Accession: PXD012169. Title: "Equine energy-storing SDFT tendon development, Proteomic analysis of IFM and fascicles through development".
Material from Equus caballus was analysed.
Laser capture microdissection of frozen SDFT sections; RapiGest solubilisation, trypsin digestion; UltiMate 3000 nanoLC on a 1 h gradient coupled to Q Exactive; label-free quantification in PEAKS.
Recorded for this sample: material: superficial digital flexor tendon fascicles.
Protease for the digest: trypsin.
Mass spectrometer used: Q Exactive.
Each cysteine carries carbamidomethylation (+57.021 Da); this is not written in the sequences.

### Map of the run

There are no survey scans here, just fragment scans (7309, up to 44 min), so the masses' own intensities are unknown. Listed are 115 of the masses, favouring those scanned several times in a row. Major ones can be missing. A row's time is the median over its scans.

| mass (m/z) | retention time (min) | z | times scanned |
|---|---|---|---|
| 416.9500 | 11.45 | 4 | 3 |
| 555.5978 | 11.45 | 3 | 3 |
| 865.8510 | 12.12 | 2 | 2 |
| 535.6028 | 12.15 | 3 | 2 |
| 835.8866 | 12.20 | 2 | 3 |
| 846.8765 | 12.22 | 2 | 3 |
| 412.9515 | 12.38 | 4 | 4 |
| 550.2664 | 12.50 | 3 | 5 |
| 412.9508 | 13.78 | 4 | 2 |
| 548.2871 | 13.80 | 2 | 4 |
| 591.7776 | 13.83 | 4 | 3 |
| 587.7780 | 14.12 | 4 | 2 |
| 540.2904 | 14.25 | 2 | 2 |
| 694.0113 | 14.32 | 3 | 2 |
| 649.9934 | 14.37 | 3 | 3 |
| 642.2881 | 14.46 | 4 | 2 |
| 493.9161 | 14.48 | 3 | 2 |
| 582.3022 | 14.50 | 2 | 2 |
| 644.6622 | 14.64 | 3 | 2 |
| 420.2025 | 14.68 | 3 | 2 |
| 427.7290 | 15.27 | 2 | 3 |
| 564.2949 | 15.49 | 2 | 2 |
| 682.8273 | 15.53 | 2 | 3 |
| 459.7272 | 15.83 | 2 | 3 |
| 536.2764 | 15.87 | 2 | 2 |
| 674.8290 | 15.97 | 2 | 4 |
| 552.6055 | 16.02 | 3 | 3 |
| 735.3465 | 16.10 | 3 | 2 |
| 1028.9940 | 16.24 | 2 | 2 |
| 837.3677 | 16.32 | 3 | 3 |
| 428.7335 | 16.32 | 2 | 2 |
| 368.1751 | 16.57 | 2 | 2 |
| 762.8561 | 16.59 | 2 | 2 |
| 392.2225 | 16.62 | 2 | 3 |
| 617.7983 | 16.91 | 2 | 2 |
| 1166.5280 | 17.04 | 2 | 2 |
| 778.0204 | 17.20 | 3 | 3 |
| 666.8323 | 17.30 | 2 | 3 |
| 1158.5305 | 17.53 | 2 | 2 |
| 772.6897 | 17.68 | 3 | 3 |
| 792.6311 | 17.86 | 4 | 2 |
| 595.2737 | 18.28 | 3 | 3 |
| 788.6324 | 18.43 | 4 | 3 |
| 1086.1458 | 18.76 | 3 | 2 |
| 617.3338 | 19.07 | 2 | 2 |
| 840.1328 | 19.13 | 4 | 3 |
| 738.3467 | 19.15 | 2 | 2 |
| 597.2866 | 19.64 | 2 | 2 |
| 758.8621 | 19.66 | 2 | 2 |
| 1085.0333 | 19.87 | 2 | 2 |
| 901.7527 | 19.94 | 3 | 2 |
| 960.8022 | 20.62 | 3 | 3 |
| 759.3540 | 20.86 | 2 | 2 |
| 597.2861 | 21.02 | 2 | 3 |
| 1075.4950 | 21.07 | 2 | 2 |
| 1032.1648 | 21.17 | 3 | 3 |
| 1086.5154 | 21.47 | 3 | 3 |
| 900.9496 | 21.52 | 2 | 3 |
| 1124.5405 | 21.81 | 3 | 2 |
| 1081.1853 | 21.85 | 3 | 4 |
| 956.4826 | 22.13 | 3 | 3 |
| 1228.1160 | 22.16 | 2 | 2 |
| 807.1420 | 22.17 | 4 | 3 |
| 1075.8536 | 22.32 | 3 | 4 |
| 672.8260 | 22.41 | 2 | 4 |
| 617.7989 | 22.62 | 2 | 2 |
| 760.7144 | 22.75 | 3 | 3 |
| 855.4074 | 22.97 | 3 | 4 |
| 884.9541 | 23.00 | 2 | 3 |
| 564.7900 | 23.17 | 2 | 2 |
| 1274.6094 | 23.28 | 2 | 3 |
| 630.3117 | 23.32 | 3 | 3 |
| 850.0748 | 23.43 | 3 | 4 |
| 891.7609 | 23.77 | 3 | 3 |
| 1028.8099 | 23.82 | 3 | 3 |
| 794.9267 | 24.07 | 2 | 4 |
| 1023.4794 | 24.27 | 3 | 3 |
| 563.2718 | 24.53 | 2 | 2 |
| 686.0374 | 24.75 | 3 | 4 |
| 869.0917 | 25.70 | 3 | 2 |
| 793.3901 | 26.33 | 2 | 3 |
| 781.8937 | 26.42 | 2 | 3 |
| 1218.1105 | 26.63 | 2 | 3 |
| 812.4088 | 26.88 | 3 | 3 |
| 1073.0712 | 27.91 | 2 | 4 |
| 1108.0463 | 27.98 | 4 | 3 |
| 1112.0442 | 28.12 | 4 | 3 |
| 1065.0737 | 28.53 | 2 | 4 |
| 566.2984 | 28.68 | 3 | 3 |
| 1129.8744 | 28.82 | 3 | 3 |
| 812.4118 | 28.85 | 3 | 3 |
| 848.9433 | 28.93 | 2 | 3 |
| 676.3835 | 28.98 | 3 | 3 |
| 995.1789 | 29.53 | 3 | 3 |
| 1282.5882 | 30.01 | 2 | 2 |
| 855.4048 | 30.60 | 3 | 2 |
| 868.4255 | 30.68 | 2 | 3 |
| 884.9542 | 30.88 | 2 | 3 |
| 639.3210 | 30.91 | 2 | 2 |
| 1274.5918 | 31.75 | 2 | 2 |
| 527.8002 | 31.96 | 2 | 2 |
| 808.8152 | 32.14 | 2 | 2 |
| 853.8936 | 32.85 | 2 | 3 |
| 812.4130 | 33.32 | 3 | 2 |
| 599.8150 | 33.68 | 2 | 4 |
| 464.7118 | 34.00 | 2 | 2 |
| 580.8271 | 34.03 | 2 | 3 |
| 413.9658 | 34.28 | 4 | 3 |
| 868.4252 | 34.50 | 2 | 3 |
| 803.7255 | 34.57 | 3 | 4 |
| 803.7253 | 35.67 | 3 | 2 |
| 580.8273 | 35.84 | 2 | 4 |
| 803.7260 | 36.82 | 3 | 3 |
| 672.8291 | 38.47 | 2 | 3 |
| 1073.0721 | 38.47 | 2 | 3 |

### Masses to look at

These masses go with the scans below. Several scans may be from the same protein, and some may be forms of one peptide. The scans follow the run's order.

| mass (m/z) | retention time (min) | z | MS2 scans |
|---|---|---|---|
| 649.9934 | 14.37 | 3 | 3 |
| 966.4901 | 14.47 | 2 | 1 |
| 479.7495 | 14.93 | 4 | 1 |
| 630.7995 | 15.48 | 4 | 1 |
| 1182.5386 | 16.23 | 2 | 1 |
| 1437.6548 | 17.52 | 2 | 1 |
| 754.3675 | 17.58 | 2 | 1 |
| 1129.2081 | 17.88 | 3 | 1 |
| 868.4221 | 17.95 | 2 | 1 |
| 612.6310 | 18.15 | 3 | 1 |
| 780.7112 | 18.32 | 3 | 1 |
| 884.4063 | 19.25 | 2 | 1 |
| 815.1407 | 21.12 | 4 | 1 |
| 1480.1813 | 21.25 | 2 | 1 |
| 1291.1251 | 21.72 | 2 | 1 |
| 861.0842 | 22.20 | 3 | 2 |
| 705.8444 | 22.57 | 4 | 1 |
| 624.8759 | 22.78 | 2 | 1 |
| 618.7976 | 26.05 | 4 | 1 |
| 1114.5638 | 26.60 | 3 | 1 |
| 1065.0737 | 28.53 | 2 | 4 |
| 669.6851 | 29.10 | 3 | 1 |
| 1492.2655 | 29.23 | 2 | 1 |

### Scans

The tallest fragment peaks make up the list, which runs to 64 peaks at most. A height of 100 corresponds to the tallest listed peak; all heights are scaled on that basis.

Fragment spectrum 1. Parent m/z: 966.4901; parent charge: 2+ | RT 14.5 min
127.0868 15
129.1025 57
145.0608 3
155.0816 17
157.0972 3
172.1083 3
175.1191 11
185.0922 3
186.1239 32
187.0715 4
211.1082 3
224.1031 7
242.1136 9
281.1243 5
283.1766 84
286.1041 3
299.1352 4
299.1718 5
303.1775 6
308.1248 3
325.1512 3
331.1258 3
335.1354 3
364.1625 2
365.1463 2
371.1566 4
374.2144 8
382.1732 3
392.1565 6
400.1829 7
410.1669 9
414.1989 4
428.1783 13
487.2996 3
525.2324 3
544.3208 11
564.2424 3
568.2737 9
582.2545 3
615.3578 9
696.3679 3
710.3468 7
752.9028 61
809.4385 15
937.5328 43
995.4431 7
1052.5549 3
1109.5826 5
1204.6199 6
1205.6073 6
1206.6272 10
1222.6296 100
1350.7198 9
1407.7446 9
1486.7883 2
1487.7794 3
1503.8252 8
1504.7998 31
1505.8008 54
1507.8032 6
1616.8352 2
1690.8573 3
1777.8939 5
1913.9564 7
Ion assignments: y1 +R 175.12; y3 +GA 303.18; y4 +A 374.21; y5 +L 487.30; y6 +G 544.32; y7 +A 615.36; y9 +GH 809.44; y10 +K 937.53; y11 +D 1052.55; y12 +G 1109.58; y13 +P[+15.9949] 1222.63; y14 +K 1350.72; y15 +G 1407.74; y16 +P 1504.80; y16++ 752.90; y18 +GE 1690.86; y19 +S 1777.89; b2 +GP 155.08; b3 +S 242.11; b4 +G 299.14; b5 +E 428.18; b6 +P 525.23; b7 +G 582.25; b8 +K 710.35; b11 +P[+15.9949]GD 995.44; y13-H2O 1204.62; y13-NH3 1205.61; y16-H2O 1486.79; y16-NH3 1487.78; b3-H2O 224.10; b4-H2O 281.12; b5-H2O 410.17; b7-H2O 564.24; a2 127.09; a5 400.18; SG internal 145.06; PS-CO internal 157.10; PS internal 185.09; GK internal 186.12; GE internal 187.07; PGK internal 283.18; P[+15.9949]GD internal 286.10; GKP[+15.9949] internal 299.17; PSGE internal 371.16; KP[+15.9949]GD internal 414.20; PGKP[+15.9949]GD internal 568.27; y16 isotope 1505.80
Suggested sequence: GPSGEPGKP[+15.9949]GDKGHAGLAGAR
Probability correct: 90%
Other contenders: -
From: Collagen type I alpha 2 chain (COL1A2, F6RTI8)

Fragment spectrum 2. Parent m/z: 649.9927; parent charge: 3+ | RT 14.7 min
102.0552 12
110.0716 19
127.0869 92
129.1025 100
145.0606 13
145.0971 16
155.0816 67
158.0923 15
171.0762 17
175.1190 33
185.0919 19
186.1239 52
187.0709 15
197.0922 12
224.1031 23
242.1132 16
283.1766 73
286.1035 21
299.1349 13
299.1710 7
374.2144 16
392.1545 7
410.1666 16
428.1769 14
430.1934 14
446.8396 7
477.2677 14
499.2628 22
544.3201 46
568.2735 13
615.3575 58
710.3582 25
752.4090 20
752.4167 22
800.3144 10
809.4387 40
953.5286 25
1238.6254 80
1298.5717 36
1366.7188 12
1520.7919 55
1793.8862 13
Ion assignments: nothing assigned
Suggested sequence: not identified

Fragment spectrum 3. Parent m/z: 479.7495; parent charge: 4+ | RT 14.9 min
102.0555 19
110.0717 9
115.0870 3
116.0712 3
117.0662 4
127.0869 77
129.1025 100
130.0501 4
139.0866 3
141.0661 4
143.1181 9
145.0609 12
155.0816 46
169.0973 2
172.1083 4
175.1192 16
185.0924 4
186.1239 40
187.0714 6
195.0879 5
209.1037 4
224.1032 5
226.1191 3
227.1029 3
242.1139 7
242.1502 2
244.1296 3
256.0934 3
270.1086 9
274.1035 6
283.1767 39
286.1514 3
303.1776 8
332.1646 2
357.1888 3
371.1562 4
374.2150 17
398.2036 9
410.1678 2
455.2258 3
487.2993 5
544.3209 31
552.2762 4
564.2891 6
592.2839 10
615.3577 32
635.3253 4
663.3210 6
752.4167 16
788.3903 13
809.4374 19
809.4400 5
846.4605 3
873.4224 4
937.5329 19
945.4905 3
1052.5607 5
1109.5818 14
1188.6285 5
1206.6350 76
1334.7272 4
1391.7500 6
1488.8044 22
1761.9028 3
Compared with scan 1, the neutral mass is about 16.00 Da lighter. The peaks in common include that scan's y4, y5, y6, y7, y9, y10, y11 and y12. Shifted by that mass: that scan's y13 to 1206.64, y14 to 1334.73, y15 to 1391.75, y16 to 1488.80, y19 to 1761.90.
Ion assignments: y1 +R 175.12; y3 +GA 303.18; y4 +A 374.22; y5 +L 487.30; y6 +G 544.32; y7 +A 615.36; y8 +H 752.42; y9 +G 809.44; y10 +K 937.53; y11 +D 1052.56; y12 +G 1109.58; y13 +P 1206.64; y14 +K 1334.73; y15 +G 1391.75; y16 +P 1488.80; y19 +SGE 1761.90; b2 +GP 155.08; b3 +S 242.11; y3-NH3 286.15; y4-NH3 357.19; y13-H2O 1188.63; b3-H2O 224.10; b5-H2O 410.17; a2 127.09; SG-CO internal 117.07; SG internal 145.06; PS internal 185.09; GK internal 186.12; GE internal 187.07; GH internal 195.09; HA internal 209.10; EP internal 227.10; AGL internal 242.15; DK internal 244.13; SGE-H2O internal 256.09; PGD internal 270.11; SGE internal 274.10; PGK internal 283.18; PSGE internal 371.16; KPGD internal 398.20; PGDKG internal 455.23; PGKPGD internal 552.28; PGDKGH internal 592.28; imm. E 102.06; imm. H 110.07
Suggested sequence: GPSGEPGKPGDKGHAGLAGAR
Probability correct: 99%
Other contenders: -
From: Collagen type I alpha 2 chain (COL1A2, F6RTI8)

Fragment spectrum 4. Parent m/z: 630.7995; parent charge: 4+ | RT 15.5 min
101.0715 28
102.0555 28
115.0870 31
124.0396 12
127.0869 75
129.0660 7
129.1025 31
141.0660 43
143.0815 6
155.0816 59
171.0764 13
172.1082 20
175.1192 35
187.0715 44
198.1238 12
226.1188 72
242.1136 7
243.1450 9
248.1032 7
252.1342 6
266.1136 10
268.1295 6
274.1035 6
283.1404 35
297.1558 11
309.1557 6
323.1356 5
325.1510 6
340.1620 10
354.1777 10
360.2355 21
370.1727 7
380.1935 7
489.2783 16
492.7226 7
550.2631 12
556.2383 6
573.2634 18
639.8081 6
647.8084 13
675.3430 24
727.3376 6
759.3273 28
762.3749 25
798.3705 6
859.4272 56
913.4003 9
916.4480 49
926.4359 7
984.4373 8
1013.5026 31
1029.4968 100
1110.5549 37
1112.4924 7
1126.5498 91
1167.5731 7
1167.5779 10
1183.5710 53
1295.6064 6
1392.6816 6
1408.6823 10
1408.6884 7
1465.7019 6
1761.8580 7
Ion assignments: y1 +R 175.12; y3 +GK 360.24; y4 +E 489.28; y6 +GE 675.34; y7 +S 762.37; y8 +P 859.43; y9 +G 916.45; y10 +P[+15.9949] 1029.50; y11 +P 1126.55; y12 +G 1183.57; y14 +PQ 1408.68; y15 +G 1465.70; y19 1761.86; b2 +GE 187.07; b3 +S 274.10; b6 +GNK 573.26; b8 +GE 759.33; b10 +PG 913.40; b11 +A 984.44; b11++ 492.72; b13 +AG 1112.49; y3-NH3++ 172.11; y13-NH3++ 647.81; b6-NH3 556.24; AA-CO internal 115.09; PG-CO internal 127.09; GA internal 129.07; AA internal 143.08; PG internal 155.08; P[+15.9949]G internal 171.08; PQ-CO internal 198.12; PQ internal 226.12; GPS internal 242.11; NK internal 243.15; GPP[+15.9949] internal 268.13; GPQ internal 283.14; PGAA internal 297.16; GPP[+15.9949]G internal 325.15; GPQG internal 340.16; AGPQ internal 354.18; PQGP internal 380.19; PQGPP[+15.9949]G internal 550.26; imm. Q 101.07; imm. E 102.06
Suggested sequence: GESGNKGEPGAAGPQGPP[+15.9949]GPSGEEGKR
Probability correct: 65%
Other contenders: something unlisted 35%
From: Collagen type I alpha 2 chain (COL1A2, F6RTI8), if the peptide is right

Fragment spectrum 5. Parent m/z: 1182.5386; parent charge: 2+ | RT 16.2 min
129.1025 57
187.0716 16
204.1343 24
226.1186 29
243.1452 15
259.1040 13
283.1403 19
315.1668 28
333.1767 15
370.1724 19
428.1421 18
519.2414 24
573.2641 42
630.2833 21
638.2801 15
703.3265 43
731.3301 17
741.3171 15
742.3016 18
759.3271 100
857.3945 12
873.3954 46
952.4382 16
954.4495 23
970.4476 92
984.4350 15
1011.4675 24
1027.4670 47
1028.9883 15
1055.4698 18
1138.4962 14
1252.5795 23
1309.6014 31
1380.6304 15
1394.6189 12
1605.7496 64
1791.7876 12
Ion assignments: y2 +GK 204.13; y3 +E 333.18; y5 +GE 519.24; y7 +PS 703.33; y9 +P[+15.9949]G 873.40; y10 +P 970.45; y11 +G 1027.47; y13 +PQ 1252.58; y14 +G 1309.60; y15 +A 1380.63; y18 +PGA 1605.75; b2 +GE 187.07; b6 573.26; b7 +G 630.28; b8 +E 759.33; b11 +PGA 984.44; b12 +A 1055.47; b16 1394.62; y1-H2O 129.10; y3-H2O 315.17; y10-H2O 952.44; y12-NH3 1138.50; b5-NH3 428.14; b8-H2O 741.32; b8-NH3 742.30; a8 731.33; PQ internal 226.12; NK internal 243.15; SGN internal 259.10; GPQ internal 283.14
Suggested sequence: GESGNKGEPGAAGPQGPP[+15.9949]GPSGEEGK
Probability correct: 70%
Other contenders: something unlisted 30%
From: Collagen type I alpha 2 chain (COL1A2, F6RTI8), if the peptide is right

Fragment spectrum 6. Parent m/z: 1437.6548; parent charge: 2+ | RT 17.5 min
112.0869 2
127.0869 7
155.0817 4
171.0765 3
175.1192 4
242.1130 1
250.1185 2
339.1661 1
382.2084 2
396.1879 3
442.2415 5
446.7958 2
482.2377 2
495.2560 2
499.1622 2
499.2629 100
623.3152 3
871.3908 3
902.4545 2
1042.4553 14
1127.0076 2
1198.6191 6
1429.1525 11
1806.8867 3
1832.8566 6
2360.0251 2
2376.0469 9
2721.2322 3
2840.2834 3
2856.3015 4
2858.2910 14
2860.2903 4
Ion assignments: y1 +R 175.12; y4 +PP[+15.9949]G 442.24; y5 +G 499.26; y9 871.39; y11 +GN 1042.46; b2 +GP 155.08; b5 +P[+15.9949]GA 396.19; b6 +V 495.26; b8 +GA 623.32; b21 1832.86; b27 2376.05; y5-NH3 482.24; b3-H2O 250.12; a2 127.09; precursor-NH3++ 1429.15; P[+15.9949]G internal 171.08; P[+15.9949]GA internal 242.11; PP[+15.9949]GA internal 339.17; imm. R-NH3 112.09
Suggested sequence: GPP[+15.9949]GAVGAP[+15.9949]GVNGAP[+15.9949]GEAGRDGNP[+15.9949]GSDGPP[+15.9949]GR
Probability correct: 35%
Other contenders: something unlisted 65%
From: Collagen type I alpha 2 chain (COL1A2, F6RTI8), if the peptide is right

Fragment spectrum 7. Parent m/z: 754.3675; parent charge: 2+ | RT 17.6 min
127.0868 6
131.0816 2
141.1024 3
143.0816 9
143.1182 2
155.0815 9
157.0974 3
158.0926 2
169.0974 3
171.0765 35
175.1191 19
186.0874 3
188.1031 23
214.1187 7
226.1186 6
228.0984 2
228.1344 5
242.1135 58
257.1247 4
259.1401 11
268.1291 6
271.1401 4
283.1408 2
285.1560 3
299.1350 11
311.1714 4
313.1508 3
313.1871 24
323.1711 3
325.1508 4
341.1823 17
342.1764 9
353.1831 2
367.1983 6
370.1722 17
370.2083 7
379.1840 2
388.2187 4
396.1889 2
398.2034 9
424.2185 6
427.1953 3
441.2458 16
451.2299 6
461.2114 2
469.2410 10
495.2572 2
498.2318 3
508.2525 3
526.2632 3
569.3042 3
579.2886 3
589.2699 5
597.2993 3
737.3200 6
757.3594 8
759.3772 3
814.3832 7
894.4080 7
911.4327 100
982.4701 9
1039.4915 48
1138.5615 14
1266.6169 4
Ion assignments: y1 +R 175.12; y4 +NGD 461.21; y6 +GA 589.27; y8 +PA 757.36; y9 +G 814.38; y10 +P 911.43; y11 +A 982.47; y12 +G 1039.49; y13 +V 1138.56; y15 +GA 1266.62; b3 +GAP[+15.9949] 242.11; b4 +G 299.14; b5 +A 370.17; b6 +V 469.24; b7 +G 526.26; b8 +A 597.30; y1-NH3 158.09; y10-NH3 894.41; b6-H2O 451.23; b7-H2O 508.25; b8-H2O 579.29; a3 214.12; a4 271.14; a5 342.18; a6 441.25; a8 569.30; PG-CO internal 127.09; AP-CO internal 141.10; P[+15.9949]G-CO internal 143.08; PG internal 155.08; VG internal 157.10; AP internal 169.10; P[+15.9949]G internal 171.08; AN internal 186.09; GAP internal 226.12; GAV internal 228.13; GAPG internal 283.14; GAVG internal 285.16; AP[+15.9949]GA internal 313.15; APGP internal 323.17; P[+15.9949]GAV internal 341.18; P[+15.9949]GAVG internal 398.20
Suggested sequence: GAP[+15.9949]GAVGAPGPAGANGDR
Probability correct: 70%
Other contenders: something unlisted 30%
From: Collagen type I alpha 2 chain (COL1A2, F6RTI8), if the peptide is right

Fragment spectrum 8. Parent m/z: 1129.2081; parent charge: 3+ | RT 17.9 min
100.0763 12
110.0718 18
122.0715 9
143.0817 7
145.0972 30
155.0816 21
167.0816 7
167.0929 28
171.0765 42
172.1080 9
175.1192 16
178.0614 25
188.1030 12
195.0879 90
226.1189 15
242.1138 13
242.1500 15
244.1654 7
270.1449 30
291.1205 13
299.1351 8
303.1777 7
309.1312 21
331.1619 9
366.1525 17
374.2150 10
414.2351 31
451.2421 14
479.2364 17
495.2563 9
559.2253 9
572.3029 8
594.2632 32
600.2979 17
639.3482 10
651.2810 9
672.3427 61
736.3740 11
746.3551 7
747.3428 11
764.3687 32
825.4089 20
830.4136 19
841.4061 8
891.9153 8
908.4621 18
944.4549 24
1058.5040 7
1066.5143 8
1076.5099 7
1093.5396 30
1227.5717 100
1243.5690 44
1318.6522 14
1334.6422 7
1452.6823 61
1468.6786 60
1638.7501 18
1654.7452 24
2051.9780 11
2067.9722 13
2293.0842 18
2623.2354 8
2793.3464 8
Ion assignments: nothing assigned
Suggested sequence: unidentified

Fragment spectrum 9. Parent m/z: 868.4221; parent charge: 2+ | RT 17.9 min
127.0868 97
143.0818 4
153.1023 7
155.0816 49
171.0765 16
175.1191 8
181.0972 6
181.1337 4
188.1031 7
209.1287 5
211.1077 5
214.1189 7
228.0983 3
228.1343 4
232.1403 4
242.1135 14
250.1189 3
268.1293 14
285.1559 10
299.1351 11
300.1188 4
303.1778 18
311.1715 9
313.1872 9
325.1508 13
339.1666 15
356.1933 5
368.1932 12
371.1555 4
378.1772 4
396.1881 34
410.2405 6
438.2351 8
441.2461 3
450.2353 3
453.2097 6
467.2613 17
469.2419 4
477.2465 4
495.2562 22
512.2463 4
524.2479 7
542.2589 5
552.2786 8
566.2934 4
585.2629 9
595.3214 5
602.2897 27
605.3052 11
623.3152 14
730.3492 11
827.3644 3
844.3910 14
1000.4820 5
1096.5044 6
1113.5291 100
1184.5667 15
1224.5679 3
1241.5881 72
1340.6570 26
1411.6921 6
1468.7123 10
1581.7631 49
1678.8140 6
Ion assignments: y1 +R 175.12; y2 +G 232.14; y3 +A 303.18; y6 +P[+15.9949]GE 602.29; y8 +GA 730.35; y9 +N 844.39; y11 +GV 1000.48; y12 +P[+15.9949] 1113.53; y13 +A 1184.57; y14 +G 1241.59; y15 +V 1340.66; y16 +A 1411.69; y17 +G 1468.71; y18 +P[+15.9949] 1581.76; y19 +P 1678.81; b2 +GP 155.08; b3 +P[+15.9949] 268.13; b4 +G 325.15; b5 +A 396.19; b6 +V 495.26; b7 +G 552.28; b8 +A 623.32; y6-NH3 585.26; y9-NH3 827.36; y12-NH3 1096.50; y14-NH3 1224.57; b3-H2O 250.12; b5-H2O 378.18; b6-H2O 477.25; b8-H2O 605.31; a2 127.09; a5 368.19; a6 467.26; a8 595.32; P[+15.9949]G-CO internal 143.08; P[+15.9949]G internal 171.08; PP[+15.9949] internal 211.11; VN internal 214.12; GAV internal 228.13; P[+15.9949]GA internal 242.11; GAVG internal 285.16; GAP[+15.9949]G internal 299.14; P[+15.9949]GE internal 300.12; PP[+15.9949]GA internal 339.17; AP[+15.9949]GE internal 371.16; PP[+15.9949]GAV internal 438.24; P[+15.9949]GAVGA internal 469.24; P[+15.9949]GVNGA internal 512.25
Suggested sequence: GPP[+15.9949]GAVGAP[+15.9949]GVNGAP[+15.9949]GEAGR
Probability correct: 75%
Other contenders: something unlisted 25%
From: Collagen type I alpha 2 chain (COL1A2, F6RTI8), if the peptide is right

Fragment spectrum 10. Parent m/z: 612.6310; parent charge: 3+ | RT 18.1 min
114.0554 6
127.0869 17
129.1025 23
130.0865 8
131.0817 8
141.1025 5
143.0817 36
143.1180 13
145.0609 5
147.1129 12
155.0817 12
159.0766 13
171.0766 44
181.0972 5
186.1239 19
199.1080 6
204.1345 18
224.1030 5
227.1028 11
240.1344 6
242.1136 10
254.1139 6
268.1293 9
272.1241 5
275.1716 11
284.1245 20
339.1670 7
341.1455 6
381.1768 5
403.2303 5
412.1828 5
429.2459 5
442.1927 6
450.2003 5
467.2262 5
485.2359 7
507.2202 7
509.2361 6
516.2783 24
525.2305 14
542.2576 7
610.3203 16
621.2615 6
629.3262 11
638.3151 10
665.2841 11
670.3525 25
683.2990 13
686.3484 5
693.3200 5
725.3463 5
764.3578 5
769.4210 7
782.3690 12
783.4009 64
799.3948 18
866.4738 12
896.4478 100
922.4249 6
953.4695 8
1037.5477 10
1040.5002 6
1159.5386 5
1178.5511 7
Ion assignments: y1 +K 147.11; y2 +G 204.13; y3 +A 275.17; y5 +GA 403.23; y6 +P[+15.9949] 516.28; y7 +P[+15.9949] 629.33; y8 +G 686.35; y9 +P[+15.9949] 799.39; y10 +P 896.45; y11 +G 953.47; y12 +S 1040.50; b2 +TG 159.08; b3 +P[+15.9949] 272.12; b5 +P[+15.9949]G 442.19; b8 +PSG 683.30; y1-H2O 129.10; y1-NH3 130.09; y2-H2O 186.12; y9-NH3 782.37; b3-H2O 254.11; b8-H2O 665.28; b11-H2O 922.42; a2 131.08; GPS-H2O internal 224.10; GPS internal 242.11; P[+15.9949]GP internal 268.13; GP[+15.9949]P[+15.9949] internal 284.12; GP[+15.9949]P[+15.9949]G internal 341.15; P[+15.9949]P[+15.9949]GP internal 381.18; P[+15.9949]GPSG internal 412.18; P[+15.9949]P[+15.9949]GPSG internal 525.23
Suggested sequence: TGP[+15.9949]P[+15.9949]GPSGISGPP[+15.9949]GP[+15.9949]P[+15.9949]GAAGK
Probability correct: 65%
Other contenders: something unlisted 35%
From: Collagen type I alpha 2 chain (COL1A2, F6RTI8), if the peptide is right

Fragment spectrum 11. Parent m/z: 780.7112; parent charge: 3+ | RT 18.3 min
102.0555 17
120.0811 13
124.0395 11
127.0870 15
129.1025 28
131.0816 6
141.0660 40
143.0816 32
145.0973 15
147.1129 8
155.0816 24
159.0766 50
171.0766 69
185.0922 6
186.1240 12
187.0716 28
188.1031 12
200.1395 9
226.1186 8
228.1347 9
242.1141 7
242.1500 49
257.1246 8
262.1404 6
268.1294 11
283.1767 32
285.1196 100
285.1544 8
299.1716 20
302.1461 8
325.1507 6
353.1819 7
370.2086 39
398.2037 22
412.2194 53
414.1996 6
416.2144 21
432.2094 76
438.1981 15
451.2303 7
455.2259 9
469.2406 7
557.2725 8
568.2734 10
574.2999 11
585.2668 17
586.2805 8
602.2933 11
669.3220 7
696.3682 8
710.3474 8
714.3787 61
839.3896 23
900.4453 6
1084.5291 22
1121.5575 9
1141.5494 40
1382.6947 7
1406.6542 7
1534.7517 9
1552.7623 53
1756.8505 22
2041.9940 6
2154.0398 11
Ion assignments: y1 +K 147.11; y2 +D 262.14; y4 +P[+15.9949]G 432.21; y7 +PGK 714.38; y9 +GE 900.45; y11 +PS 1084.53; y12 +G 1141.55; y14 +P[+15.9949]K 1382.69; y16 +P[+15.9949]G 1552.76; y18 +GF 1756.85; y22 2154.04; b2 +GE 187.07; y1-H2O 129.10; y4-H2O 414.20; y7-H2O 696.37; y16-H2O 1534.75; a2 159.08; GPS internal 242.11; KGP internal 283.18; P[+15.9949]GN internal 285.12; GNI internal 285.15; GP[+15.9949]K internal 299.17; KGPS internal 370.21; P[+15.9949]GNI internal 398.20; P[+15.9949]GP[+15.9949]K internal 412.22; P[+15.9949]GNIG internal 455.23; P[+15.9949]GP[+15.9949]KG internal 469.24; PGKP[+15.9949]GD internal 568.27; P[+15.9949]GNIGF internal 602.29; imm. E 102.06; imm. F 120.08
Suggested sequence: GEP[+15.9949]GNIGFP[+15.9949]GP[+15.9949]KGPSGEPGKP[+15.9949]GDK
Probability correct: 20%
Other contenders: GEP[+15.9949]GNIGFP[+15.9949]GP[+15.9949]KGPSGEP[+15.9949]GKPGDK 15%; something unlisted 65%
These differ only in where the modification sits.
From: Collagen type I alpha 2 chain (COL1A2, F6RTI8), if the peptide is right

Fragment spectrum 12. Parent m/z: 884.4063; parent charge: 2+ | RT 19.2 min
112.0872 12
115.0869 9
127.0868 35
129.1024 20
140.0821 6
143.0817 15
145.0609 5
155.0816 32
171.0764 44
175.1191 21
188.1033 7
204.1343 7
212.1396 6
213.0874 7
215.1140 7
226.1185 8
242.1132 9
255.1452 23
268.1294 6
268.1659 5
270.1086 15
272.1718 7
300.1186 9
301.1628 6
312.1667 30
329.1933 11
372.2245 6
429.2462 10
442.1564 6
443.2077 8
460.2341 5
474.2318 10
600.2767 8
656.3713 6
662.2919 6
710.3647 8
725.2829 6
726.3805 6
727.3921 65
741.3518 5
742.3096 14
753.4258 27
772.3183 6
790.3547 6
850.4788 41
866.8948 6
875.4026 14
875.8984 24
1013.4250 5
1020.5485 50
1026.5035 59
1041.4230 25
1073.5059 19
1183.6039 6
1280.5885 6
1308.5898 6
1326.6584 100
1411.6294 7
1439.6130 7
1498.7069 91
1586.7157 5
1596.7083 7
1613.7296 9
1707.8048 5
Ion assignments: y1 +R 175.12; y2 +P 272.17; y3 +G 329.19; y4 +M 460.23; y7 +PGL 727.39; y10 +P[+15.9949]GE 1026.50; y13 +SGR 1326.66; y15 +GD 1498.71; y16 +N[+0.9840] 1613.73; b2 +GP 155.08; b3 +N[+0.9840] 270.11; b5 +GD 442.16; b8 +SGR 742.31; b11 +P[+15.9949]GE 1041.42; b14 +PGL 1308.59; b15 +M 1439.61; y2-NH3 255.15; y3-NH3 312.17; y4-NH3 443.21; y7-NH3 710.36; y16-NH3 1596.71; b8-NH3 725.28; a2 127.09; a3 242.11; a11 1013.43; a14 1280.59; a15 1411.63; precursor-H2O++ 875.40; precursor-NH3++ 875.90; P[+15.9949]G-CO internal 143.08; SG internal 145.06; P[+15.9949]G internal 171.08; PN[+0.9840] internal 213.09; PGL internal 268.17; P[+15.9949]GE internal 300.12; SGR internal 301.16; imm. R-NH3 112.09
Suggested sequence: GPN[+0.9840]GDSGRP[+15.9949]GEPGLMGPR
Probability correct: 80%
Other contenders: something unlisted 20%
From: Collagen type I alpha 2 chain (COL1A2, F6RTI8), if the peptide is right

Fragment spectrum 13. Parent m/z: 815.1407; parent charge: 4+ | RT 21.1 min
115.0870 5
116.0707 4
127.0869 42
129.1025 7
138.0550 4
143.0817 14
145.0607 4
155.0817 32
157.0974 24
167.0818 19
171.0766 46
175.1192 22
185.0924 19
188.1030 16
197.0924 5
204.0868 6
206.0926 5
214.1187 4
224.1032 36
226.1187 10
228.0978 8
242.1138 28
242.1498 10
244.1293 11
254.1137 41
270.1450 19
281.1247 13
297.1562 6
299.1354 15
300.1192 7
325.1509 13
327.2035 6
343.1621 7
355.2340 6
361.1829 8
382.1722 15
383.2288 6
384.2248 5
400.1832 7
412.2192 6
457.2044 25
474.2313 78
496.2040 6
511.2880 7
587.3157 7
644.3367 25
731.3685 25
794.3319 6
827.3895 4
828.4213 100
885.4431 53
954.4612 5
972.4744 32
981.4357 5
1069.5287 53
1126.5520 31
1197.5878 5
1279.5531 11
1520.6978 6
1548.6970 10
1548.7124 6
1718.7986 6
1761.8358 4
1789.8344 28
Ion assignments: y1 +R 175.12; y3 +GE 361.18; y4 +P[+15.9949] 474.23; y5 +L 587.32; y6 +G 644.34; y7 +S 731.37; y8 +P 828.42; y9 +G 885.44; y10 +S 972.47; y11 +P 1069.53; y12 +G 1126.55; y13 +A 1197.59; b2 +GP 155.08; b3 +S 242.11; b4 +G 299.14; b9 794.33; b14 1279.55; b17 +P[+15.9949]GV 1548.70; b19 +LG 1718.80; b20 +A 1789.83; y4-NH3 457.20; y10-H2O 954.46; b3-H2O 224.10; b4-H2O 281.12; a2 127.09; a3 214.12; a17 1520.70; a20 1761.84; GV-CO internal 129.10; GP[+15.9949]-CO internal 143.08; SG internal 145.06; GV internal 157.10; PS-H2O internal 167.08; GP[+15.9949] internal 171.08; PS internal 185.09; AGP internal 226.12; LGA internal 242.15; P[+15.9949]GV internal 270.15; GEP[+15.9949] internal 300.12; GVLG internal 327.20; AP[+15.9949]GT internal 343.16; P[+15.9949]GVL internal 383.23; P[+15.9949]GTAG internal 400.18; P[+15.9949]P[+15.9949]GPD internal 496.20; P[+15.9949]GVLGA internal 511.29
Suggested sequence: GPSGP[+15.9949]P[+15.9949]GPDGNKGEP[+15.9949]GVLGAP[+15.9949]GTAGPSGPSGLP[+15.9949]GER
Probability correct: 35%
Other contenders: GPSGPP[+15.9949]GP[+15.9949]DGNKGEP[+15.9949]GVLGAP[+15.9949]GTAGPSGPSGLP[+15.9949]GER 35%; something unlisted 30%
These differ only in where the modification sits.
From: Collagen type I alpha 2 chain (COL1A2, F6RTI8), if the peptide is right

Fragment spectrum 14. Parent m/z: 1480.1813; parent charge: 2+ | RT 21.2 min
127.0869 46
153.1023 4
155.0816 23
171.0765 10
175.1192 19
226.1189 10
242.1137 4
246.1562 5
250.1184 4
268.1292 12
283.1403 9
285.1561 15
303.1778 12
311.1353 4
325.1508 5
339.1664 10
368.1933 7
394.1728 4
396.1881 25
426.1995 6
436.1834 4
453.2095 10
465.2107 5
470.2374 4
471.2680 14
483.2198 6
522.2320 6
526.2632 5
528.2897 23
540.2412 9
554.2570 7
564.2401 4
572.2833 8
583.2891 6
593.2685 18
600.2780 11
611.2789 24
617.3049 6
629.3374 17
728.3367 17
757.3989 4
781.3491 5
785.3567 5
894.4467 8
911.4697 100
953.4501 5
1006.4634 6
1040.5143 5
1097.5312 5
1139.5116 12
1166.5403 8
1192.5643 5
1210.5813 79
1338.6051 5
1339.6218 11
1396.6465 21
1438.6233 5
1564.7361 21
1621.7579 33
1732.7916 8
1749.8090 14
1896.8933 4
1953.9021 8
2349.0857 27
Ion assignments: y1 +R 175.12; y2 +A 246.16; y3 +G 303.18; y5 +PA 471.27; y6 +G 528.29; y7 +T 629.34; y8 +Q 757.40; y10 +PG 911.47; y11 +E 1040.51; y12 +G 1097.53; y13 +P[+15.9949] 1210.58; y14 +E 1339.62; y15 +G 1396.65; y17 +PA 1564.74; y18 +G 1621.76; y20 +FQ 1896.89; y21 +G 1953.90; y25 2349.09; b2 +GP 155.08; b3 +P[+15.9949] 268.13; b4 +G 325.15; b5 +A 396.19; b6 +S 483.22; b7 +G 540.24; b8 +A 611.28; b10 +P[+15.9949]G 781.35; b12 +PQ 1006.46; b15 +GFQ 1338.61; y10-NH3 894.45; y13-H2O 1192.56; y19-NH3 1732.79; y25-NH3++ 1166.54; b3-H2O 250.12; b6-H2O 465.21; b7-H2O 522.23; b8-H2O 593.27; a2 127.09; a5 368.19; P[+15.9949]G internal 171.08; PQ internal 226.12; P[+15.9949]GA internal 242.11; GPQ internal 283.14; PP[+15.9949]GA internal 339.17; PP[+15.9949]GAS internal 426.20; P[+15.9949]GPQG internal 453.21; P[+15.9949]GPQGF internal 600.28
Suggested sequence: GPP[+15.9949]GASGAP[+15.9949]GPQGFQGPAGEP[+15.9949]GEPGQTGPAGAR
Probability correct: 70%
Other contenders: something unlisted 30%
From: Collagen type I alpha 2 chain (COL1A2, F6RTI8), if the peptide is right

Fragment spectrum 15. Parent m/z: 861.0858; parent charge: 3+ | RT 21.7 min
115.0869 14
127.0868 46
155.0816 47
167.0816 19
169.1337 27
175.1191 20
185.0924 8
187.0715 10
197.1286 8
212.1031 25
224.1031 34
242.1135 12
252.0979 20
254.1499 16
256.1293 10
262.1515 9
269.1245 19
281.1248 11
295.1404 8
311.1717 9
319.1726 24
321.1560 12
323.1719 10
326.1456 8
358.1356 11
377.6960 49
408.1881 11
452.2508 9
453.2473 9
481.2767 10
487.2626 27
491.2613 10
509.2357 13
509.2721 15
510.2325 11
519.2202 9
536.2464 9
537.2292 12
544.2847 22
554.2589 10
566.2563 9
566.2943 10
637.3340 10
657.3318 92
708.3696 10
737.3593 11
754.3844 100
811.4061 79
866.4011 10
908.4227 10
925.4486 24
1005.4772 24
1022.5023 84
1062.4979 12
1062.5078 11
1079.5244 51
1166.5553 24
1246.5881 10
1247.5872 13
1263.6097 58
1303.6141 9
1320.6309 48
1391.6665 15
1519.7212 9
Ion assignments: y1 +R 175.12; y2 +S 262.15; y3 +G 319.17; y5 +PA 487.26; y6 +G 544.28; y7 +P[+15.9949] 657.33; y8 +P 754.38; y8++ 377.70; y9 +G 811.41; y10 +N 925.45; y11 +P 1022.50; y12 +G 1079.52; y13 +S 1166.56; y14 +P 1263.61; y15 +G 1320.63; y16 +A 1391.67; y18 +GA 1519.72; b2 +GE 187.07; b4 +NG 358.14; b6 +PV 554.26; b10 866.40; y8-NH3 737.36; y10-NH3 908.42; y11-NH3 1005.48; y12-NH3 1062.50; y14-NH3 1246.59; y15-NH3 1303.61; b6-H2O 536.25; b6-NH3 537.23; GP-CO internal 127.09; GP internal 155.08; PS-H2O internal 167.08; PV-CO internal 169.13; PS internal 185.09; PV internal 197.13; PN internal 212.10; GPS-H2O internal 224.10; GPS internal 242.11; GPV internal 254.15; GPT internal 256.13; NGP internal 269.12; GPVG internal 311.17; GPNG internal 326.15; PVGPT internal 452.25; PVGAAG internal 453.25; PVGPTG internal 509.27; PSGPNG internal 510.23; y14-NH3 isotope 1247.59
Suggested sequence: GENGPVGPTGPVGAAGPSGPNGPP[+15.9949]GPAGSR
Probability correct: 90%
Other contenders: -
From: Collagen type I alpha 2 chain (COL1A2, F6RTI8)

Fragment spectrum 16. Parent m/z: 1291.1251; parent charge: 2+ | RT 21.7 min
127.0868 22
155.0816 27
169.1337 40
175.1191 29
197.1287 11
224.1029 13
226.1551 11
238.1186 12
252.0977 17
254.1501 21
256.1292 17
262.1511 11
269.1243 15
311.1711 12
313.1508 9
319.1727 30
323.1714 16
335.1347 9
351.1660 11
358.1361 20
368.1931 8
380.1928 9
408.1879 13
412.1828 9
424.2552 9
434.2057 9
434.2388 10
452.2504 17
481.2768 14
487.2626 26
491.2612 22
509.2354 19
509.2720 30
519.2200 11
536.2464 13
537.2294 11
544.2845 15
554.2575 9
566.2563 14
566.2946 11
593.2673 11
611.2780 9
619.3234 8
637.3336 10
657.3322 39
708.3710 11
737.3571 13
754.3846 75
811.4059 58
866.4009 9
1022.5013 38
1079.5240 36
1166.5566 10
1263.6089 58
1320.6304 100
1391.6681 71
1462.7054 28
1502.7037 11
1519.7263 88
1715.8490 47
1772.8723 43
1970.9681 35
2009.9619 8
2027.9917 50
Same neutral mass as scan 15, in a different charge state and at about the same time. Shared peaks include that scan's y9, y11, y12, y13, y14, y15, y16 and y18.
Ion assignments: y1 +R 175.12; y2 +S 262.15; y3 +G 319.17; y5 +PA 487.26; y6 +G 544.28; y7 +P[+15.9949] 657.33; y8 +P 754.38; y9 +G 811.41; y11 +PN 1022.50; y12 +G 1079.52; y13 +S 1166.56; y14 +P 1263.61; y15 +G 1320.63; y16 +A 1391.67; y17 +A 1462.71; y18 +G 1519.73; y20 +PV 1715.85; y21 +G 1772.87; y23 +PT 1970.97; y24 +G 2027.99; b4 358.14; b6 +PV 554.26; b7 +G 611.28; b10 +PTG 866.40; y8-NH3 737.36; b6-H2O 536.25; b6-NH3 537.23; b7-H2O 593.27; GP-CO internal 127.09; GP internal 155.08; PV-CO internal 169.13; PV internal 197.13; GPT-H2O internal 238.12; GPV internal 254.15; GPT internal 256.13; NGP internal 269.12; GPVG internal 311.17; GPTG internal 313.15; NGPV internal 368.19; PVGPT internal 452.25; PVGPTG internal 509.27
Suggested sequence: GENGPVGPTGPVGAAGPSGPNGPP[+15.9949]GPAGSR
Probability correct: 90%
Other contenders: -
From: Collagen type I alpha 2 chain (COL1A2, F6RTI8)

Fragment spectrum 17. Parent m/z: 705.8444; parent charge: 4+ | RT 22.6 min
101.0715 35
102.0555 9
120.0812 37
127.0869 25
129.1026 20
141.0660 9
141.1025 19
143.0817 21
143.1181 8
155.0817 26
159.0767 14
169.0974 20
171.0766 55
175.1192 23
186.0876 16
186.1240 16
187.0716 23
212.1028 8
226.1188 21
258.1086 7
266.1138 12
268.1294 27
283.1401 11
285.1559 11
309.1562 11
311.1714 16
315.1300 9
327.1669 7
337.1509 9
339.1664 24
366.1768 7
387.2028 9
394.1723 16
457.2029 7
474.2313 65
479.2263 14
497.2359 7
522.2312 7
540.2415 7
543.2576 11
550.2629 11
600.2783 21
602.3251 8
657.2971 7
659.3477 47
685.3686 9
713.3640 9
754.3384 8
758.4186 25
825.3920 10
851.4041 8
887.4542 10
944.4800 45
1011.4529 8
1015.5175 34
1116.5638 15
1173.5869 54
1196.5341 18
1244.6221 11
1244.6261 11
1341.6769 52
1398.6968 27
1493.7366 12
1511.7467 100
Ion assignments: y1 +R 175.12; y4 +P[+15.9949]GE 474.23; y5 +K 602.33; y6 +G 659.35; y7 +V 758.42; y8 +E 887.45; y9 +G 944.48; y10 +A 1015.52; y11 +T 1116.56; y12 +G 1173.59; y13 +A 1244.62; y14 +P 1341.68; y15 +G 1398.70; y16 +P[+15.9949] 1511.75; b2 +GE 187.07; b3 +Q 315.13; b6 +GPA 540.24; b11 1011.45; b13 +QG 1196.53; y4-NH3 457.20; y16-H2O 1493.74; b6-H2O 522.23; a2 159.08; GP-CO internal 127.09; PA-CO internal 141.10; P[+15.9949]G-CO internal 143.08; GP internal 155.08; PA internal 169.10; P[+15.9949]G internal 171.08; QG internal 186.09; GK internal 186.12; GPA internal 226.12; EQ internal 258.11; GPP[+15.9949] internal 268.13; QGP internal 283.14; PAGT internal 327.17; AGPP[+15.9949] internal 339.17; P[+15.9949]GPAGT internal 497.24; PP[+15.9949]GFQ internal 543.26; PP[+15.9949]GFQG internal 600.28; imm. Q 101.07; imm. E 102.06; imm. F 120.08
Suggested sequence: GEQGPAGPP[+15.9949]GFQGLP[+15.9949]GPAGTAGEVGKP[+15.9949]GER
Probability correct: 70%
Other contenders: something unlisted 30%
From: Collagen type I alpha 2 chain (COL1A2, F6RTI8), if the peptide is right

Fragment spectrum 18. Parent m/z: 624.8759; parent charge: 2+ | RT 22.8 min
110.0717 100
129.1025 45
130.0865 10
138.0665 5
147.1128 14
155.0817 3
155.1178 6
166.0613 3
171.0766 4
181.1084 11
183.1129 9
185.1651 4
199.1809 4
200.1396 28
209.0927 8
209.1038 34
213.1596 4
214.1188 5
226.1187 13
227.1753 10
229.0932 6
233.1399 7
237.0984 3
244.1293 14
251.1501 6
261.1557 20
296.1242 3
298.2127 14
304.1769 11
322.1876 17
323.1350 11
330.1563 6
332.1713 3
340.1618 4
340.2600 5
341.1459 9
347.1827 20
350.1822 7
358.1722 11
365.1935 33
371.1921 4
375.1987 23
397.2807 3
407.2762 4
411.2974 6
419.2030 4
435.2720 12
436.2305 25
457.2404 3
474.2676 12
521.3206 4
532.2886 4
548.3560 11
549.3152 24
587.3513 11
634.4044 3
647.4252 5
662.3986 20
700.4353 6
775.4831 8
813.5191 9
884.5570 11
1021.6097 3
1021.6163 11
Ion assignments: y1 +K 147.11; y2 +N 261.16; y3 +N 375.20; y4 +V 474.27; y5 +L 587.35; y6 +I 700.44; y7 +L 813.52; y8 +A 884.56; y9 +H 1021.62; b3 +NLH 365.19; b4 +A 436.23; b5 +L 549.32; b6 +I 662.40; b7 +L 775.48; y1-H2O 129.10; y1-NH3 130.09; y2-NH3 244.13; y3-NH3 358.17; y4-NH3 457.24; b3-H2O 347.18; b4-NH3 419.20; b5-NH3 532.29; a2 200.14; a5 521.32; a6 634.40; HA-CO internal 181.11; LV-CO internal 185.17; LI-CO internal 199.18; HA internal 209.10; LV internal 213.16; VN internal 214.12; LI internal 227.18; NN internal 229.09; LH internal 251.15; ALI internal 298.21; LHA internal 322.19; LIL internal 340.26; ALIL internal 411.30; LHAL internal 435.27; imm. H 110.07
Suggested sequence: NLHALILVNNK
Probability correct: 99%
Other contenders: -
From: Decorin (DCN, O46542)

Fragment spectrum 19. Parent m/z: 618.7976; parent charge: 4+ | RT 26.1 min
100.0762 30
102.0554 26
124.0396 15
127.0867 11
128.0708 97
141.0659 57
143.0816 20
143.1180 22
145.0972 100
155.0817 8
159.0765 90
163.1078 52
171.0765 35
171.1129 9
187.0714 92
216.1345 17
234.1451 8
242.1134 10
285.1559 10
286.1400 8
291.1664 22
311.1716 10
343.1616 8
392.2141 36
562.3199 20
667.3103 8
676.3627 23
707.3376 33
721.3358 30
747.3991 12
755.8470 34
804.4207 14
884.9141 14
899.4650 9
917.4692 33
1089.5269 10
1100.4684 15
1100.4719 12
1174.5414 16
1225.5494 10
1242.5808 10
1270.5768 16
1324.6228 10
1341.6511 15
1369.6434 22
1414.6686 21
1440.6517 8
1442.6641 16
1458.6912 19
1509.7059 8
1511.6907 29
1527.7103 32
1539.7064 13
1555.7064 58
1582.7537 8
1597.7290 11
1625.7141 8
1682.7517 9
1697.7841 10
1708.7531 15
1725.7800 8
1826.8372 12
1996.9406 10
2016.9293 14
Ion assignments: nothing assigned
Suggested sequence: not identified

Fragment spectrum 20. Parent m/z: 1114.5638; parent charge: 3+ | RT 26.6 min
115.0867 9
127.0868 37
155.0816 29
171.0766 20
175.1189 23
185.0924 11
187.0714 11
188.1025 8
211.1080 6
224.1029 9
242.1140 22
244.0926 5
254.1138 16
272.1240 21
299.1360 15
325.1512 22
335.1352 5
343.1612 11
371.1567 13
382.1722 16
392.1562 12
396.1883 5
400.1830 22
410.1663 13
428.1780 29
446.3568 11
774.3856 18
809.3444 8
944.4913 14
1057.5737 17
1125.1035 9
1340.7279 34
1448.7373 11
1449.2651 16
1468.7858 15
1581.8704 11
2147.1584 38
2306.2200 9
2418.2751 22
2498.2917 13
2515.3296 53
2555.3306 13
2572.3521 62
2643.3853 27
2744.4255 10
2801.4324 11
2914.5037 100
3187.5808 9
Ion assignments: y1 +R 175.12; y7 774.39; y9 +GL 944.49; y10 +L 1057.57; y13 +P[+15.9949]GI 1340.73; y15 +GA 1468.79; y16 +L 1581.87; y22 2147.16; y25 +P[+15.9949]GT 2418.28; y26 +P 2515.33; y27 +G 2572.35; y28 +A 2643.39; y29 +T 2744.43; y30 +G 2801.43; y31 +P[+15.9949] 2914.50; y34 +SGE 3187.58; b2 +GP 155.08; b3 +S 242.11; b4 +G 299.14; b5 +E 428.18; y26-NH3 2498.29; y27-NH3 2555.33; y31-H2O++ 1448.74; b3-H2O 224.10; b5-H2O 410.17; b10-H2O 809.34; a2 127.09; a5 400.18; P[+15.9949]G internal 171.08; PS internal 185.09; GE internal 187.07; PP[+15.9949] internal 211.11; P[+15.9949]GT-H2O internal 254.11; P[+15.9949]GT internal 272.12; GPP[+15.9949]G internal 325.15; P[+15.9949]GTA internal 343.16; PSGE internal 371.16; P[+15.9949]GPQ internal 396.19
Suggested sequence: GPSGEP[+15.9949]GTAGPP[+15.9949]GTP[+15.9949]GPQGLLGAP[+15.9949]GILGLP[+15.9949]GSRGER
Probability correct: 65%
Other contenders: something unlisted 35%
From: Collagen type I alpha 2 chain (COL1A2, F6RTI8), if the peptide is right

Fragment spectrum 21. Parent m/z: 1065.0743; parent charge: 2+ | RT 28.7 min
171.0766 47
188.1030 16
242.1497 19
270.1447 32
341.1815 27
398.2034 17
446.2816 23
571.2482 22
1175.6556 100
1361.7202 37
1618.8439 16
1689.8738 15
Ion assignments: y13 1175.66; y15 +GE 1361.72; y18 +GSL 1618.84; y19 +A 1689.87; b4 341.18; P[+15.9949]G internal 171.08; GIA internal 242.15; P[+15.9949]GV internal 270.14; P[+15.9949]GVAG internal 398.20
Suggested sequence: GLP[+15.9949]GVAGSLGEPGPLGIAGPP[+15.9949]GAR
Probability correct: 20%
Other contenders: GLP[+15.9949]GVAGSLGEP[+15.9949]GPLGIAGPPGAR 15%; something unlisted 65%
These differ only in where the modification sits.
From: Collagen type I alpha 2 chain (COL1A2, F6RTI8), if the peptide is right

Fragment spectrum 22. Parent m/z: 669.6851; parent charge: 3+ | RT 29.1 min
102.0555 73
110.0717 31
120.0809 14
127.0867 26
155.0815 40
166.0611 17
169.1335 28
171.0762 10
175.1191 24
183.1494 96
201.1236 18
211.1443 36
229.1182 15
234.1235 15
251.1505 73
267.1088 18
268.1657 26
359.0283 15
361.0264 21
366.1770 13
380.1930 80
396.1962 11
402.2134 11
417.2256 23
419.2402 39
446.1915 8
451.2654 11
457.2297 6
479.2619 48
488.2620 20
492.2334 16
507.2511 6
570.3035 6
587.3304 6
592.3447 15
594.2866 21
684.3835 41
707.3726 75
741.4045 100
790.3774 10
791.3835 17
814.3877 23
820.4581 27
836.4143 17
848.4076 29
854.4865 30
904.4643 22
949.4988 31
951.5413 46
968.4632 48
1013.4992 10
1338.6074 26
Ion assignments: y1 +R 175.12; y3 +PF 419.24; y6 +P[+15.9949]VC 791.38; y6++ 396.20; y7 +G 848.41; b2 +IH 251.15; b3 +E 380.19; b4 +V 479.26; b5 +L 592.34; b6 +D 707.37; b7 +L 820.46; b8 +E 949.50; y3-NH3 402.21; a4 451.27; PLG internal 268.17; HEV internal 366.18; EVLD internal 457.23; imm. E 102.06; imm. H 110.07; imm. F 120.08
Suggested sequence: IHEVLDLEPLGP[+15.9949]VCPFR
Probability correct: 75%
Other contenders: something unlisted 25%
From: Decorin (DCN, O46542), if the peptide is right

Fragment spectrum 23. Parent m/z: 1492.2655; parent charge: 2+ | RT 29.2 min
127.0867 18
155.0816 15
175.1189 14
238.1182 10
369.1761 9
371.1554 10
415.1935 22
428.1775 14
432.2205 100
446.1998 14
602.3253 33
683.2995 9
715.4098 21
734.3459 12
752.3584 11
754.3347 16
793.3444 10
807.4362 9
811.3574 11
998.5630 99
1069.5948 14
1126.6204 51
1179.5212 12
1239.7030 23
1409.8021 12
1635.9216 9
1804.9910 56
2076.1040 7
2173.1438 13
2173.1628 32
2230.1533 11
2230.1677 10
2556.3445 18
Ion assignments: y1 +R 175.12; y4 +P[+15.9949]GS 432.22; y6 +GL 602.33; y7 +L 715.41; y10 +P[+15.9949]GI 998.56; y11 +A 1069.59; y12 +G 1126.62; y13 +L 1239.70; y15 +GL 1409.80; y19 1804.99; y22 +P[+15.9949]GT 2076.10; y23 +P 2173.16; y24 +G 2230.17; y28 2556.34; b2 +GP 155.08; b5 +SGE 428.18; b8 +PGT 683.30; b9 +A 754.33; b10 +G 811.36; b14 1179.52; y4-NH3 415.19; b10-H2O 793.34; a2 127.09; PP[+15.9949]GT internal 369.18; PSGE internal 371.16
Suggested sequence: GPSGEPGTAGPP[+15.9949]GTP[+15.9949]GPQGLLGAP[+15.9949]GILGLP[+15.9949]GSR
Probability correct: 65%
Other contenders: something unlisted 35%
From: Collagen type I alpha 2 chain (COL1A2, F6RTI8), if the peptide is right

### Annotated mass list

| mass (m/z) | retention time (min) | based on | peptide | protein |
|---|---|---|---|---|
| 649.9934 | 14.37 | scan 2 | unknown | - |
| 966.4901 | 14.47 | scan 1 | GPSGEPGKP[+15.9949]GDKGHAGLAGAR | COL1A2 |
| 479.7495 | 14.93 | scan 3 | GPSGEPGKPGDKGHAGLAGAR | COL1A2 |
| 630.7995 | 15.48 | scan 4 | GESGNKGEPGAAGPQGPP[+15.9949]GPSGEEGKR (uncertain) | COL1A2, if the peptide is right |
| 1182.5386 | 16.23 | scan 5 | GESGNKGEPGAAGPQGPP[+15.9949]GPSGEEGK (uncertain) | COL1A2, if the peptide is right |
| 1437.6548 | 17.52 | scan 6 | GPP[+15.9949]GAVGAP[+15.9949]GVNGAP[+15.9949]GEAGRDGNP[+15.9949]GSDGPP[+15.9949]GR (only a guess) | COL1A2, if the peptide is right |
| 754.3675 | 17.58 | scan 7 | GAP[+15.9949]GAVGAPGPAGANGDR (uncertain) | COL1A2, if the peptide is right |
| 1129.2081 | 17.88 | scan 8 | unknown | - |
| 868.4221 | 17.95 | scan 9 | GPP[+15.9949]GAVGAP[+15.9949]GVNGAP[+15.9949]GEAGR (uncertain) | COL1A2, if the peptide is right |
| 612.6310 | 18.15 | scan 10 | TGP[+15.9949]P[+15.9949]GPSGISGPP[+15.9949]GP[+15.9949]P[+15.9949]GAAGK (uncertain) | COL1A2, if the peptide is right |
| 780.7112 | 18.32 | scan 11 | GEP[+15.9949]GNIGFP[+15.9949]GP[+15.9949]KGPSGEPGKP[+15.9949]GDK (only a guess) | COL1A2, if the peptide is right |
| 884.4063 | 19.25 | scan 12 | GPN[+0.9840]GDSGRP[+15.9949]GEPGLMGPR (uncertain) | COL1A2, if the peptide is right |
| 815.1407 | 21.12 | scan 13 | GPSGP[+15.9949]P[+15.9949]GPDGNKGEP[+15.9949]GVLGAP[+15.9949]GTAGPSGPSGLP[+15.9949]GER (only a guess) | COL1A2, if the peptide is right |
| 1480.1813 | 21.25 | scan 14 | GPP[+15.9949]GASGAP[+15.9949]GPQGFQGPAGEP[+15.9949]GEPGQTGPAGAR (uncertain) | COL1A2, if the peptide is right |
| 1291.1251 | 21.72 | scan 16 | GENGPVGPTGPVGAAGPSGPNGPP[+15.9949]GPAGSR | COL1A2 |
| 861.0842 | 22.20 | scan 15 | GENGPVGPTGPVGAAGPSGPNGPP[+15.9949]GPAGSR | COL1A2 |
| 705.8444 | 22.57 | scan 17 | GEQGPAGPP[+15.9949]GFQGLP[+15.9949]GPAGTAGEVGKP[+15.9949]GER (uncertain) | COL1A2, if the peptide is right |
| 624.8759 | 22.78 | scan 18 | NLHALILVNNK | DCN |
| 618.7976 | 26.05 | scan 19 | unknown | - |
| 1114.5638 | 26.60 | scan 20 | GPSGEP[+15.9949]GTAGPP[+15.9949]GTP[+15.9949]GPQGLLGAP[+15.9949]GILGLP[+15.9949]GSRGER (uncertain) | COL1A2, if the peptide is right |
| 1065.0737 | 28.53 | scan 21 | GLP[+15.9949]GVAGSLGEPGPLGIAGPP[+15.9949]GAR (only a guess) | COL1A2, if the peptide is right |
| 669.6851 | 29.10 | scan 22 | IHEVLDLEPLGP[+15.9949]VCPFR (uncertain) | DCN, if the peptide is right |
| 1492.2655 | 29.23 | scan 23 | GPSGEPGTAGPP[+15.9949]GTP[+15.9949]GPQGLLGAP[+15.9949]GILGLP[+15.9949]GSR (uncertain) | COL1A2, if the peptide is right |

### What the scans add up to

- Scans 1, 3, 15 and 16: 2 peptides of Collagen type I alpha 2 chain (COL1A2, F6RTI8). These scans cover residues 497-517 and 746-775 of its 1364 residues. Scans 4, 5, 6, 7, 9, 10, 11, 12, 13, 14, 17, 20, 21 and 23 may belong here too.